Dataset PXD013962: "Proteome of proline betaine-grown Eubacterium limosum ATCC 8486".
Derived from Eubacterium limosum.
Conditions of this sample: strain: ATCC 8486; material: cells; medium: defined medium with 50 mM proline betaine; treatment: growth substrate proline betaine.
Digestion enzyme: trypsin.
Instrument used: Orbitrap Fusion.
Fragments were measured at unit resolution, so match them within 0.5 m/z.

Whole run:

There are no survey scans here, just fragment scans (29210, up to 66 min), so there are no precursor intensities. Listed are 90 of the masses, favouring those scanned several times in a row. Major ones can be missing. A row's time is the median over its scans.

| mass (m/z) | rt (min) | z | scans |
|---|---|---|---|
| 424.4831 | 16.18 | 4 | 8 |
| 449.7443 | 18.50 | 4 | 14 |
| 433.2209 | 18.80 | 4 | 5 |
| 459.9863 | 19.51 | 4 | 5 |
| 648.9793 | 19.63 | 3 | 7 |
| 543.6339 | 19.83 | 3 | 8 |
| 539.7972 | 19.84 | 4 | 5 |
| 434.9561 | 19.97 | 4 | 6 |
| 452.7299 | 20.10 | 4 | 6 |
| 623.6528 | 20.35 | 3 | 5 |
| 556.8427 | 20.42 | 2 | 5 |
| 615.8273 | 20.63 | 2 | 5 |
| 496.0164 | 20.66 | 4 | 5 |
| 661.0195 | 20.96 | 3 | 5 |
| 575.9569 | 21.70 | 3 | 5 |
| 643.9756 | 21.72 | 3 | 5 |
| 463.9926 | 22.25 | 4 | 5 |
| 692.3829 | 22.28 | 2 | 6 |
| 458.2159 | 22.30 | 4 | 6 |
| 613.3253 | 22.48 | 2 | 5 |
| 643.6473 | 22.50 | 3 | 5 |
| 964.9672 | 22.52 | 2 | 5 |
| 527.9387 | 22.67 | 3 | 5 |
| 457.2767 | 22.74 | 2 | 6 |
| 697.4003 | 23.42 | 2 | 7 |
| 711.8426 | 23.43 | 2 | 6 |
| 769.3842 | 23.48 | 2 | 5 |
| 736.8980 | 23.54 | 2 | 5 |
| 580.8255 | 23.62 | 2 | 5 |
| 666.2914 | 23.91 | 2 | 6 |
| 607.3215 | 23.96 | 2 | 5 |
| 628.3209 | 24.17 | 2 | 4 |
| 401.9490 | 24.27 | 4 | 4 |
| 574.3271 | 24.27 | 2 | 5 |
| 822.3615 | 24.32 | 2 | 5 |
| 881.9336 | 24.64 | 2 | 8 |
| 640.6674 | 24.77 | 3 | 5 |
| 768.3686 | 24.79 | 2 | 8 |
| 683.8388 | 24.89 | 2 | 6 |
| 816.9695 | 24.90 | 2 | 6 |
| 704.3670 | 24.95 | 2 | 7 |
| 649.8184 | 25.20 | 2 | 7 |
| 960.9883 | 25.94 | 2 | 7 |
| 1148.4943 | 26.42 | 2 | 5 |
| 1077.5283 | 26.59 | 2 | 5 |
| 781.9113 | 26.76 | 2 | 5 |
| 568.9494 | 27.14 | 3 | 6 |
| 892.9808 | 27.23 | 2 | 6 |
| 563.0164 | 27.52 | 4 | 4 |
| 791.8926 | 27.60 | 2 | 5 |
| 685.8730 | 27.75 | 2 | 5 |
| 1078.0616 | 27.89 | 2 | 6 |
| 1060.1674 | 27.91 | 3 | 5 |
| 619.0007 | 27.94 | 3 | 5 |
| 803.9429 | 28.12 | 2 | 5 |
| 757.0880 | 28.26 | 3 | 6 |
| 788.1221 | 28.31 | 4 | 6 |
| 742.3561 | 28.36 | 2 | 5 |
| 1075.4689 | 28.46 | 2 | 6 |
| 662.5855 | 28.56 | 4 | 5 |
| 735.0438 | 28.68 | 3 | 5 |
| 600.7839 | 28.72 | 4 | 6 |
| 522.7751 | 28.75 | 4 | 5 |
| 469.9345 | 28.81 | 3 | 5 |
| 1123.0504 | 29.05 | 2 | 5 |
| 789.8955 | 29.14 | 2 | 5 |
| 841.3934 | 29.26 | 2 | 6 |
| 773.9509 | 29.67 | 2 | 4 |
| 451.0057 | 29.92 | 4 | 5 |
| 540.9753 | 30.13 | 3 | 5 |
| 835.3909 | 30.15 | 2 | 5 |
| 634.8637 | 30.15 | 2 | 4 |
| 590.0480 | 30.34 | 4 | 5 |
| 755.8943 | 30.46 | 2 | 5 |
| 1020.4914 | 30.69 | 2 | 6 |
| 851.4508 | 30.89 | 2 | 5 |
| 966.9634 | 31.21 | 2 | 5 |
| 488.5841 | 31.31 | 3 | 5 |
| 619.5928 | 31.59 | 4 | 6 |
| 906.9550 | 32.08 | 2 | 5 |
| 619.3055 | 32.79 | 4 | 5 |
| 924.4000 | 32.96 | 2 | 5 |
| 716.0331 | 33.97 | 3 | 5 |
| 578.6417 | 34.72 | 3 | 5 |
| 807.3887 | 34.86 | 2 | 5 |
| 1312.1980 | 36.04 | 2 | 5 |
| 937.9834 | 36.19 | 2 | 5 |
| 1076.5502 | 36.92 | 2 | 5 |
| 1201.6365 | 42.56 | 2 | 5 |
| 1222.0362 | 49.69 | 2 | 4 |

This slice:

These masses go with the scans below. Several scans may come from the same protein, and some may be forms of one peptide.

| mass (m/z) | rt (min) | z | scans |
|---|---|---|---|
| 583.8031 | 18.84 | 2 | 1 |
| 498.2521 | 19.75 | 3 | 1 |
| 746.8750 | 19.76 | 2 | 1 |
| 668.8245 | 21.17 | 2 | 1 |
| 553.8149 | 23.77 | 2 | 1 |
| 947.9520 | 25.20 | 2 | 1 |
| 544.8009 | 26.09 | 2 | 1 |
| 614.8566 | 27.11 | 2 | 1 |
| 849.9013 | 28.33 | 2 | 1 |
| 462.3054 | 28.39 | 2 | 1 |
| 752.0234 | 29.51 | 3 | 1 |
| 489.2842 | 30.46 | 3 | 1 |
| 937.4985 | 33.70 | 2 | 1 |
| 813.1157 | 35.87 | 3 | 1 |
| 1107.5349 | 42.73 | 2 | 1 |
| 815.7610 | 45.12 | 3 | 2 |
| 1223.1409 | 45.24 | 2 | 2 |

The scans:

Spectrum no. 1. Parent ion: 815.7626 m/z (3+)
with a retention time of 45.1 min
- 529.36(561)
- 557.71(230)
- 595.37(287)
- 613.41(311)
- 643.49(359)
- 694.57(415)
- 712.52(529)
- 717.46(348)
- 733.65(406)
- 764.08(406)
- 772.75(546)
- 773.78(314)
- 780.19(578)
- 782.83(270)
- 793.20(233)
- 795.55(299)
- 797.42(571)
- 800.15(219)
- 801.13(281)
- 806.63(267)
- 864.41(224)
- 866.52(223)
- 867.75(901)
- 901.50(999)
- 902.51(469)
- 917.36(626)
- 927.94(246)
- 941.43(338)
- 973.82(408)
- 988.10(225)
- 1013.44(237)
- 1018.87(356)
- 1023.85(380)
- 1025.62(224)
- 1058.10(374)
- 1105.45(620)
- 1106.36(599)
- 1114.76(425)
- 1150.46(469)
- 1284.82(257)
Fragment annotation: 529.36: y5, 643.49: y6, 901.50: y8, 867.75: y16++, 917.36: y17++, 973.82: y18++, 613.41: b6, 712.52: b7, 1013.44: b10, 1284.82: b13, 1058.10: b20++, 1114.76: b21++, 1150.46: b22++, 595.37: b6-H2O, 866.52: b9-H2O, 764.08: b15-H2O++, 902.51: y8 iso1
Shortlist:
#1 GIVETIVGDELSAFLEENPTIAK (0.90)

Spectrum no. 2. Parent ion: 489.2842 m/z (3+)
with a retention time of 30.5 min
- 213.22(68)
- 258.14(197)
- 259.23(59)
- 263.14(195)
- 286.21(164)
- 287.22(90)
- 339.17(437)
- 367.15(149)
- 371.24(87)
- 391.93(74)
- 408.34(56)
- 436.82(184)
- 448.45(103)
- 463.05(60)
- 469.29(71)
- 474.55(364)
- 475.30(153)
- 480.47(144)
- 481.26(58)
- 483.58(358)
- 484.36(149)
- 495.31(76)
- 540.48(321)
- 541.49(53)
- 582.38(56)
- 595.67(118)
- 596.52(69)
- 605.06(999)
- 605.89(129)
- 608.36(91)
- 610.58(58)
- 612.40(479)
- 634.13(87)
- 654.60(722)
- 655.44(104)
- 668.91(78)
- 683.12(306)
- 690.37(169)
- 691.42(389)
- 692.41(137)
Fragment annotation: 469.29: y5, 582.38: y6, 391.93: y8++, 448.45: y9++, 540.48: y11++, 605.06: y12++, 654.60: y13++, 436.82: y13+++, 683.12: y14++, 258.14: b3
Shortlist:
#1 TGVELALTVLHAGGK (0.99)

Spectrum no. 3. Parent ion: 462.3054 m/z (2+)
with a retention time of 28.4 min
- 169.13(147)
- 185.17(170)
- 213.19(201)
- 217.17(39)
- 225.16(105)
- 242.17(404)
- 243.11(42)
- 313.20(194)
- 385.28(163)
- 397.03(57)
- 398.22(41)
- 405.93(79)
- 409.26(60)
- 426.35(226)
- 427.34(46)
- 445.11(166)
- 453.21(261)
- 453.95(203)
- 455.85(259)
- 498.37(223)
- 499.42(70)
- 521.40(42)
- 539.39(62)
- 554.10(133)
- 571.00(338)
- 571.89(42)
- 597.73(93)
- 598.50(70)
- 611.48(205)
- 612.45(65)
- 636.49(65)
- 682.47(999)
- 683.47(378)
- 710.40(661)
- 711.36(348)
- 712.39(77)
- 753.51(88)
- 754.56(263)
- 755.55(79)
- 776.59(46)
Fragment annotation: 385.28: y3, 498.37: y4, 611.48: y5, 682.47: y6, 405.93: y7++, 242.17: b2, 313.20: b3, 426.35: b4, 539.39: b5, 636.49: b6, 225.16: b2-NH3, 409.26: b4-NH3, 521.40: b5-H2O, 453.21: precursor-H2O++, 427.34: b4 iso1, 499.42: y4 iso1, 612.45: y5 iso1, 683.47: y6 iso1
Shortlist:
#1 IQAILPLR (0.99)

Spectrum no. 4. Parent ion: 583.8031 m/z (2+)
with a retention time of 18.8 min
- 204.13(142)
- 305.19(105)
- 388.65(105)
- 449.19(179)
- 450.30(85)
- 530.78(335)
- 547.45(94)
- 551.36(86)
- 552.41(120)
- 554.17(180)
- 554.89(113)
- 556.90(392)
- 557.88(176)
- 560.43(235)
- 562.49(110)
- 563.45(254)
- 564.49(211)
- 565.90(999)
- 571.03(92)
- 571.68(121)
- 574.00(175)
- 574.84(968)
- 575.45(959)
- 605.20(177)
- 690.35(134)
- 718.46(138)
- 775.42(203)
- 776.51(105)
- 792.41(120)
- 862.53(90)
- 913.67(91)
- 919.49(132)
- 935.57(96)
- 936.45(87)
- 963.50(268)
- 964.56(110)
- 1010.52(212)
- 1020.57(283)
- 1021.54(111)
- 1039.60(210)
Fragment annotation: 204.13: y2, 305.19: y3, 449.19: y5, 562.49: y6, 1010.52: y10, 605.20: b5, 718.46: b6, 775.42: b7, 862.53: b8, 963.50: b9, 1020.57: b10, 690.35: a6, 574.84: precursor-H2O++, 776.51: b7 iso1, 964.56: b9 iso1, 1021.54: b10 iso1
Shortlist:
#1 RPGMYIGSTGK (0.99)

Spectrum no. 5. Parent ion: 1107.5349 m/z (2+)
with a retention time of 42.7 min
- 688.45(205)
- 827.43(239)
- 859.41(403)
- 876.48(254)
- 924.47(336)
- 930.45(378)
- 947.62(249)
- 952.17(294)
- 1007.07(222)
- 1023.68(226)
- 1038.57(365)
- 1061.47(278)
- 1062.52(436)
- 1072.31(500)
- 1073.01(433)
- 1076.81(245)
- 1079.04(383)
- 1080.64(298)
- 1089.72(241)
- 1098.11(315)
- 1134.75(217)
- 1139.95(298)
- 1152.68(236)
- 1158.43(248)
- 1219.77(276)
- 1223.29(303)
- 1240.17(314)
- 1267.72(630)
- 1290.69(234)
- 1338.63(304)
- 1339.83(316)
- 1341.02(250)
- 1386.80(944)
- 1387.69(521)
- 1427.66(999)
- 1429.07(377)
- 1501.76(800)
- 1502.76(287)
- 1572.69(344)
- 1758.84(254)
Fragment annotation: 924.47: y8, 1023.68: y9, 1152.68: y10, 1267.72: y11, 1338.63: y12, 1501.76: y13, 1572.69: y14, 1758.84: y16, 876.48: b8, 947.62: b9, 1062.52: b10, 1290.69: b12, 859.41: b8-NH3, 930.45: b9-NH3, 1339.83: y12 iso1, 1502.76: y13 iso1
Shortlist:
#1 VNIEDAAYADEVFTILMGDK (0.90)

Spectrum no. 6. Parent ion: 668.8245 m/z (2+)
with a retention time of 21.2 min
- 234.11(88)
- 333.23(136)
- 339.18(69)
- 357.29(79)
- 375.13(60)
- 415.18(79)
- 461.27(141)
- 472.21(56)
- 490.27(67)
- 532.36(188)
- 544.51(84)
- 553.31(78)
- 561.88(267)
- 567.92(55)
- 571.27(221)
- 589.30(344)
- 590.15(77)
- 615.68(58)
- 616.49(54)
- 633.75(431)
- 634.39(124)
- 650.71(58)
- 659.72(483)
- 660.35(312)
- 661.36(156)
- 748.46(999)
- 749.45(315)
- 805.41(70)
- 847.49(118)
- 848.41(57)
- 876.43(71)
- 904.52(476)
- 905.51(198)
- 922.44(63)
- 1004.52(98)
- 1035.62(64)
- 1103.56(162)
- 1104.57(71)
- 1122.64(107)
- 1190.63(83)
Fragment annotation: 234.11: y2, 333.23: y3, 461.27: y4, 532.36: y5, 661.36: y6, 748.46: y7, 847.49: y8, 904.52: y9, 1035.62: y10, 1122.64: y11, 561.88: y11++, 490.27: b5, 589.30: b6, 805.41: b8, 876.43: b9, 1004.52: b10, 1103.56: b11, 1190.63: b12, 415.18: b4-H2O, 472.21: b5-H2O, 571.27: b6-H2O, 659.72: precursor-H2O++, 590.15: b6 iso1, 749.45: y7 iso1, 905.51: y9 iso1
Shortlist:
#1 VDSMGVSEAQVSK (0.99)

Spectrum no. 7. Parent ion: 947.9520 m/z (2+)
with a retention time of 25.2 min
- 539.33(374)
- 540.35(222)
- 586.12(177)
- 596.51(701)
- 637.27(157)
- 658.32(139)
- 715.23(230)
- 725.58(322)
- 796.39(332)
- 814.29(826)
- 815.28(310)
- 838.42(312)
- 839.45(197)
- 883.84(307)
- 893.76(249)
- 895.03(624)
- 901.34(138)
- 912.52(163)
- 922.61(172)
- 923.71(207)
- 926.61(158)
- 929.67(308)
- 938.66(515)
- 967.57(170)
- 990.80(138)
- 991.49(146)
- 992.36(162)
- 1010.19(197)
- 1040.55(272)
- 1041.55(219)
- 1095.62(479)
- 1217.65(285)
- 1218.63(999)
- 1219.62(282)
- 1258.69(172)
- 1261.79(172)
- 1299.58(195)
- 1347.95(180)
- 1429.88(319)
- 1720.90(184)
Fragment annotation: 539.33: y5, 596.51: y6, 725.58: y7, 838.42: y8, 967.57: y9, 1095.62: y10, 1258.69: y11, 1429.88: y13, 637.27: b7, 1299.58: b12, 1720.90: b17, 1040.55: b10-NH3, 938.66: precursor-H2O++, 839.45: y8 iso1, 1041.55: b10-NH3 iso1
Shortlist:
#1 YGSSAGNYQEIEGPPVAR (0.99)

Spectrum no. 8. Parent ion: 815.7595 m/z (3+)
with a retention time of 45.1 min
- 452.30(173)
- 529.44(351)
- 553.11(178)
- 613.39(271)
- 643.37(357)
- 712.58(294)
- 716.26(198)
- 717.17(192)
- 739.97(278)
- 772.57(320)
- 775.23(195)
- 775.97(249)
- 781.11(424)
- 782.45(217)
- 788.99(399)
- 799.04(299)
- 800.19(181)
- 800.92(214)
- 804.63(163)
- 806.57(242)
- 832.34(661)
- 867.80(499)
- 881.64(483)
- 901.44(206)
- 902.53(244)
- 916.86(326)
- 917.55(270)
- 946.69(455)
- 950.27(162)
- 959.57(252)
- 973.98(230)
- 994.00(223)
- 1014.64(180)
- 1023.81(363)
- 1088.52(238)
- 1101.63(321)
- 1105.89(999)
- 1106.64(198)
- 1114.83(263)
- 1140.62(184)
Same precursor as scan 1 and at about the same time. Recurring here: that scan's b6, b7, b21++, y5, y6, y8, y16++ and y18++.
Fragment annotation: 529.44: y5, 643.37: y6, 772.57: y7, 901.44: y8, 1014.64: y9, 867.80: y16++, 916.86: y17++, 973.98: y18++, 1088.52: y20++, 613.39: b6, 712.58: b7, 1114.83: b21++, 950.27: b18-H2O++, 1105.89: b21-H2O++
Shortlist:
#1 GIVETIVGDELSAFLEENPTIAK (0.99)

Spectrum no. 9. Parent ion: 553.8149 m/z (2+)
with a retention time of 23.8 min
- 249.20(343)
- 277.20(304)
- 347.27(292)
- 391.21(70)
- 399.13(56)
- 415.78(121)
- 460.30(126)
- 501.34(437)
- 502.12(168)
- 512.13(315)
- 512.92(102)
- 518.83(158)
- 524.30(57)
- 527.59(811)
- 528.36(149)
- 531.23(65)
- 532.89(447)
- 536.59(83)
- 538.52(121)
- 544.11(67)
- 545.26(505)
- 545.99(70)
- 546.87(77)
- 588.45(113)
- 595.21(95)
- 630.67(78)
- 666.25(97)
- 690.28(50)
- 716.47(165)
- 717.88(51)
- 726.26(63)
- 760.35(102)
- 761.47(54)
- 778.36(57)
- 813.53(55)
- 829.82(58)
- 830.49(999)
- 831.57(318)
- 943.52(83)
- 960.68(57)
Fragment annotation: 347.27: y3, 460.30: y4, 588.45: y5, 716.47: y6, 830.49: y7, 415.78: y7++, 277.20: b2, 391.21: b3, 760.35: b6, 960.68: b8, 813.53: y7-NH3, 501.34: b4-H2O, 249.20: a2, 943.52: y8 or b8-NH3, 545.26: precursor-H2O++, 761.47: b6 iso1, 831.57: y7 iso1
Shortlist:
#1 YLNQQISIK (0.99)

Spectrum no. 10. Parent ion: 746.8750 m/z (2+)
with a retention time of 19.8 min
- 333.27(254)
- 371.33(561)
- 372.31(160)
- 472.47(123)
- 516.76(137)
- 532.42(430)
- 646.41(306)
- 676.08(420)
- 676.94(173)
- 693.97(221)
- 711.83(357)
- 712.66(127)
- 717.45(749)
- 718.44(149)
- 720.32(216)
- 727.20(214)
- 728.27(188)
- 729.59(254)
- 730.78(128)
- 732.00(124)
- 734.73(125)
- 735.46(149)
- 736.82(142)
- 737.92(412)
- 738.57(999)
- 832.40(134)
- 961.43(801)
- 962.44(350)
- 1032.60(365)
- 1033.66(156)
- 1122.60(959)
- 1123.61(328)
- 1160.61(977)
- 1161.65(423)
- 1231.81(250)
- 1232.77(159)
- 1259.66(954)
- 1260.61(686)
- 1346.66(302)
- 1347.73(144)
Against scan 6, this peptide measures about 156.10 Da heavier. The peaks in common include that scan's y3, y5 and y11. Moved by the same mass: that scan's b5 to 646.41 (b6 here), b8 to 961.43 (b9 here), b9 to 1032.60 (b10 here), b10 to 1160.61 (b11 here), b11 to 1259.66 (b12 here).
Fragment annotation: 333.27: y3, 532.42: y5, 1122.60: y11, 371.33: b3, 646.41: b6, 832.40: b8, 961.43: b9, 1032.60: b10, 516.76: b10++, 1160.61: b11, 1259.66: b12, 1346.66: b13, 737.92: precursor-H2O++, 372.31: b3 iso1, 962.44: b9 iso1, 1033.66: b10 iso1, 1123.61: y11 iso1, 1161.65: b11 iso1, 1260.61: b12 iso1, 1347.73: b13 iso1
Shortlist:
#1 RVDSMGVSEAQVSK (0.99)

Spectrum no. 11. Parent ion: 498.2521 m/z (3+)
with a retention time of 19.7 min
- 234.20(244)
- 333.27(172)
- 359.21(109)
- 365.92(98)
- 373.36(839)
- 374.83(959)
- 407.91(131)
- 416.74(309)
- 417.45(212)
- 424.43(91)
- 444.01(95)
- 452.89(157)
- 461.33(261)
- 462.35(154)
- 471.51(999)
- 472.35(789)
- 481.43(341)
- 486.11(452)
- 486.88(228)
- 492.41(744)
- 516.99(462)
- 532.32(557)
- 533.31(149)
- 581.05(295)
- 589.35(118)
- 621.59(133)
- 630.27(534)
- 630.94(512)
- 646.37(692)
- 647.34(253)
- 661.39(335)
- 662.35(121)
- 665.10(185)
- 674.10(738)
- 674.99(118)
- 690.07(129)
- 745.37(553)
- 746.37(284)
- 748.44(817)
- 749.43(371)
The same neutral mass as scan 10, at another charge and at about the same time. Shared peaks include that scan's b6, b10++, y3 and y5.
Fragment annotation: 234.20: y2, 333.27: y3, 461.33: y4, 532.32: y5, 661.39: y6, 748.44: y7, 374.83: y7++, 424.43: y8++, 452.89: y9++, 589.35: b5, 646.37: b6, 745.37: b7, 373.36: b7++, 416.74: b8++, 481.43: b9++, 516.99: b10++, 581.05: b11++, 630.27: b12++, 674.10: b13++, 365.92: y7-H2O++, 407.91: b8-H2O++, 621.59: b12-H2O++, 665.10: b13-H2O++, 492.41: precursor-H2O+++, 533.31: y5 iso1, 647.34: b6 iso1, 662.35: y6 iso1, 746.37: b7 iso1, 749.43: y7 iso1
Shortlist:
#1 RVDSMGVSEAQVSK (0.99)

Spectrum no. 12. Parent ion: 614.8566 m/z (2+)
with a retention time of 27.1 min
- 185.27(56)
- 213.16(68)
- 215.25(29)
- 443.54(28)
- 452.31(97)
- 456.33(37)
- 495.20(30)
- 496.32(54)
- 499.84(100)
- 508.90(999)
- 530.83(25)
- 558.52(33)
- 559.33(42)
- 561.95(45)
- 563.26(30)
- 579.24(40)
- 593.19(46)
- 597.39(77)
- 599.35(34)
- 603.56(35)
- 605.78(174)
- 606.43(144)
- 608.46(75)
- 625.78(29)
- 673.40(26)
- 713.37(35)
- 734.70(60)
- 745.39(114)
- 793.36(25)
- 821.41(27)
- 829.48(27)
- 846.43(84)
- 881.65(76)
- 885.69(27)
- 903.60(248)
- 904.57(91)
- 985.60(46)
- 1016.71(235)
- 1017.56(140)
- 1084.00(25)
Fragment annotation: 495.20: y5, 608.46: y6, 745.39: y7, 846.43: y8, 903.60: y9, 452.31: y9++, 1016.71: y10, 508.90: y10++, 558.52: y11++, 213.16: b2, 734.70: b7, 881.65: b8, 829.48: y8-NH3, 885.69: y9-H2O, 499.84: y10-H2O++, 603.56: b6-H2O, 185.27: a2, 456.33: a5, 605.78: precursor-H2O++, 904.57: y9 iso1, 1017.56: y10 iso1
Shortlist:
#1 LVIGTHLFGSGK (0.99)

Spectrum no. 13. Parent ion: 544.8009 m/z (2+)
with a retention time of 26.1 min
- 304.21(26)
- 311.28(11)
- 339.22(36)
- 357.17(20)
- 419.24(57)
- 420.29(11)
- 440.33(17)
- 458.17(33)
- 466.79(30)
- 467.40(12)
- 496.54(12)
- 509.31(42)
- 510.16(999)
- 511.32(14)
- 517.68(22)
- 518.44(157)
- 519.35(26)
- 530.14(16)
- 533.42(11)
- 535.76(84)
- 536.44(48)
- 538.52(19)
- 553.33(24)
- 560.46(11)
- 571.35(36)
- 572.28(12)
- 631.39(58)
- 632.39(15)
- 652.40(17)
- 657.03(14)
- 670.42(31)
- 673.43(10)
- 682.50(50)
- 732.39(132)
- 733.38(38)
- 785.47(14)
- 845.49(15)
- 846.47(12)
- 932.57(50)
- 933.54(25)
Fragment annotation: 304.21: y2, 419.24: y3, 518.44: y4, 631.39: y5, 732.39: y6, 932.57: y8, 466.79: y8++, 571.35: b6, 670.42: b7, 785.47: b8, 339.22: b4-H2O, 553.33: b6-H2O, 535.76: precursor-H2O++, 420.29: y3 iso1, 519.35: y4 iso1, 572.28: b6 iso1, 632.39: y5 iso1, 733.38: y6 iso1, 933.54: y8 iso1
Shortlist:
#1 GVSITLVDER (0.99)

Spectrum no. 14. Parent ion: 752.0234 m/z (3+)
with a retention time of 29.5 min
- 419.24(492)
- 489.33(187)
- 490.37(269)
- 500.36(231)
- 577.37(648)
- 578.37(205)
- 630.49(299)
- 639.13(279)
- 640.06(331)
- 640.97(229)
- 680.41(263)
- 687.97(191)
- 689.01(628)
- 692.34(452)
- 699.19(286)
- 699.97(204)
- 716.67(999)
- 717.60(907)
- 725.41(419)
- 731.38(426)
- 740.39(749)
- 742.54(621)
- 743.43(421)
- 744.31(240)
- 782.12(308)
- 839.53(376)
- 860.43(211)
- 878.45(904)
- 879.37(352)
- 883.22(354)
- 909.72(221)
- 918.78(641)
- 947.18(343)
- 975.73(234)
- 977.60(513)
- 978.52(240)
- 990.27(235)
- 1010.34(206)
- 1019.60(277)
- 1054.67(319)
Fragment annotation: 419.24: y5, 490.37: y6, 577.37: y7, 692.34: y8, 878.45: y10, 977.60: y11, 489.33: y11++, 740.39: y15++, 689.01: b12++, 782.12: b14++, 839.53: b15++, 883.22: b16++, 918.78: b17++, 947.18: b18++, 975.73: b19++, 1054.67: b21++, 860.43: y10-H2O, 630.49: b11-H2O++, 578.37: y7 iso1, 879.37: y10 iso1, 978.52: y11 iso1
Shortlist:
#1 EKDPSMSEIFIVEGDSAGGSAK (0.99)

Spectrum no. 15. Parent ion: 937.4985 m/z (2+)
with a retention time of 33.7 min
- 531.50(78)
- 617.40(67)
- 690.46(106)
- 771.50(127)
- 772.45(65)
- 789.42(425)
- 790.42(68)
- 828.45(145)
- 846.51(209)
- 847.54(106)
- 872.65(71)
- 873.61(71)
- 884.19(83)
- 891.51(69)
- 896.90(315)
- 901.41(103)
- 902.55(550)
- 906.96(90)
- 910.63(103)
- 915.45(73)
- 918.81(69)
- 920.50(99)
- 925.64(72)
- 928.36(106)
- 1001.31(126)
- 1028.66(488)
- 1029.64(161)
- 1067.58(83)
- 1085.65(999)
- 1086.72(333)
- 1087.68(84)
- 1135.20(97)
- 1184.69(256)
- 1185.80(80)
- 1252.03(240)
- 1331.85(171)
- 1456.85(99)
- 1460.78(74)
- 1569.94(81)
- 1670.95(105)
Fragment annotation: 531.50: y5, 1028.66: y10, 1085.65: y11, 1184.69: y12, 1331.85: y13, 1460.78: y14, 690.46: b6, 789.42: b7, 846.51: b8, 1456.85: b14, 1569.94: b15, 1670.95: b16, 1067.58: y11-H2O, 771.50: b7-H2O, 828.45: b8-H2O, 925.64: b9-H2O, 928.36: precursor-H2O++, 790.42: b7 iso1, 847.54: b8 iso1, 1029.64: y10 iso1, 1086.72: y11 iso1, 1185.80: y12 iso1
Shortlist:
#1 TAQLEFVGPDGEVILTGK (0.99)

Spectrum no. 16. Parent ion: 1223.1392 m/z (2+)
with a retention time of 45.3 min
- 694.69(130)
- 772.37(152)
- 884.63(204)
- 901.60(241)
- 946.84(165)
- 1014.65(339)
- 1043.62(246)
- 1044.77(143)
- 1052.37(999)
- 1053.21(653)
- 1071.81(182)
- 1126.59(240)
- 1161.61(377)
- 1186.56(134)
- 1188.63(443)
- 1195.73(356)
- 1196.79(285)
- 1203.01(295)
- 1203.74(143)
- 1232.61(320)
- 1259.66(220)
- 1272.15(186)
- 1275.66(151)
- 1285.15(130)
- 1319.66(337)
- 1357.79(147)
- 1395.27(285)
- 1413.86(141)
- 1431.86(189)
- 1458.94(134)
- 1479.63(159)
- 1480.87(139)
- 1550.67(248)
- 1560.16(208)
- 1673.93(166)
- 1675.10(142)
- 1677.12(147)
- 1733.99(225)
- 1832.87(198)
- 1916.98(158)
The same neutral mass as scan 8, in a different charge state and at about the same time. The peaks in common include scan 8's y7, y8 and y9.
Fragment annotation: 772.37: y7, 901.60: y8, 1014.65: y9, 1161.61: y10, 1232.61: y11, 1319.66: y12, 1677.12: y15, 1733.99: y16, 1832.87: y17, 884.63: b9, 1126.59: b11, 1431.86: b14, 1673.93: b16, 1916.98: b18, 1195.73: b12-H2O, 1413.86: b14-H2O, 1196.79: b12-H2O iso1, 1675.10: b16 iso1
Shortlist:
#1 GIVETIVGDELSAFLEENPTIAK (0.99)

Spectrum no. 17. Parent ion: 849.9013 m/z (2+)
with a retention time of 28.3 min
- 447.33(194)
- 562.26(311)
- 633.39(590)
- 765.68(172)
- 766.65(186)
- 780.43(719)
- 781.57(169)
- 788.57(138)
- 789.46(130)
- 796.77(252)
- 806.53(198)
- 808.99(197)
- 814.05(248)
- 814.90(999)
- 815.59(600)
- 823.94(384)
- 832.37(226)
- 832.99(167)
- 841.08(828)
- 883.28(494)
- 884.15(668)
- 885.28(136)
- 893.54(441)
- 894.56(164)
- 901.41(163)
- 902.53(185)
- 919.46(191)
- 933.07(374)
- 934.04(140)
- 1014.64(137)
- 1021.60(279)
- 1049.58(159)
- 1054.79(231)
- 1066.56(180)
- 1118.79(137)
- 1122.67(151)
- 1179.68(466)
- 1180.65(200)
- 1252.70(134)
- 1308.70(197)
Fragment annotation: 447.33: y4, 562.26: y5, 633.39: y6, 780.43: y7, 893.54: y8, 1021.60: y9, 1122.67: y10, 1179.68: y11, 1308.70: y12, 806.53: b7, 919.46: b8, 1066.56: b9, 1252.70: b11, 901.41: b8-H2O, 902.53: b8-NH3, 1049.58: b9-NH3, 841.08: precursor-H2O++, 781.57: y7 iso1, 894.56: y8 iso1, 1180.65: y11 iso1
Shortlist:
#1 FNEEGTQLFADATQK (0.99)

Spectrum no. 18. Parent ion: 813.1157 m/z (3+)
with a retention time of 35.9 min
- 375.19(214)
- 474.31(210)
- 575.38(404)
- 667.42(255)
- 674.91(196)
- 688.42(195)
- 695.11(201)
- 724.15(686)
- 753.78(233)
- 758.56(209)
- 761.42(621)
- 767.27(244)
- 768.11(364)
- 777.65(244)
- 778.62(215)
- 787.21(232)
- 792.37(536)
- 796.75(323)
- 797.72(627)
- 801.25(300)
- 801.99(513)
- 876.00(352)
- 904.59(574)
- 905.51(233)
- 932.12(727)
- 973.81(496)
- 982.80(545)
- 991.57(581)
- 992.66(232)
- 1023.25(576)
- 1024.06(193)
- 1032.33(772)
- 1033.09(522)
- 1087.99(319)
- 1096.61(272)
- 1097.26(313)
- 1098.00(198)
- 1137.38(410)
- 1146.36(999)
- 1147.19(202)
Fragment annotation: 375.19: y3, 474.31: y4, 575.38: y5, 688.42: y6, 904.59: y8, 991.57: y9, 695.11: y13++, 1098.00: y22++, 667.42: b15++, 724.15: b16++, 767.27: b17++, 932.12: b20++, 982.80: b21++, 1032.33: b22++, 1096.61: b23++, 1146.36: b24++, 758.56: b17-H2O++, 905.51: y8 iso1, 992.66: y9 iso1
Shortlist:
#1 VSGGLHGVGVSVVNALSSELTVEVK (0.90)

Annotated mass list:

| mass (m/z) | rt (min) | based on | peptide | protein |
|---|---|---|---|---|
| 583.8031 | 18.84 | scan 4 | RPGMYIGSTGK | gyrB |
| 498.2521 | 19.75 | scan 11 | RVDSMGVSEAQVSK | secD |
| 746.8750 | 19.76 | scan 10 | RVDSMGVSEAQVSK | secD |
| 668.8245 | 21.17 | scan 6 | VDSMGVSEAQVSK | secD |
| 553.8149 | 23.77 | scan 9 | YLNQQISIK | secD |
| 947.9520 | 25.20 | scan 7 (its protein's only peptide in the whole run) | YGSSAGNYQEIEGPPVAR | HD domain-containing protein (A0ABT5UQJ1) (rests on one peptide) |
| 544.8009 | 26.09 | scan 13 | GVSITLVDER | gyrB |
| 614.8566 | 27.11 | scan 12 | LVIGTHLFGSGK | secD |
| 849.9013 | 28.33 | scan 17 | FNEEGTQLFADATQK | secD |
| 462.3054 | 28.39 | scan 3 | IQAILPLR | gyrB |
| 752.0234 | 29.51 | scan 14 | EKDPSMSEIFIVEGDSAGGSAK | gyrB |
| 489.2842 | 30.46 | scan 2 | TGVELALTVLHAGGK | gyrB |
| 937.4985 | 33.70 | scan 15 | TAQLEFVGPDGEVILTGK | secD |
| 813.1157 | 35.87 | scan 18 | VSGGLHGVGVSVVNALSSELTVEVK | gyrB |
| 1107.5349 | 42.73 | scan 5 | VNIEDAAYADEVFTILMGDK | gyrB |
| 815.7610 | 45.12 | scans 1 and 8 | GIVETIVGDELSAFLEENPTIAK | gyrB |
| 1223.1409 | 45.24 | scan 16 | GIVETIVGDELSAFLEENPTIAK | gyrB |

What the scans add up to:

- Scans 1, 2, 3, 4, 5, 8, 13, 14, 16 and 18: 8 peptides of DNA gyrase subunit B (gyrB, A0AAC9QRW3). These scans cover residues 29-39, 95-109, 117-141, 205-214, 354-376, 419-440, 447-454 and 601-620 of its 640 residues.
- Scans 6, 9, 10, 11, 12, 15 and 17: 6 peptides of Protein translocase subunit SecD (secD, A0ABT5UKU2). These scans cover residues 84-97, 123-140, 165-188 and 404-415 of its 419 residues.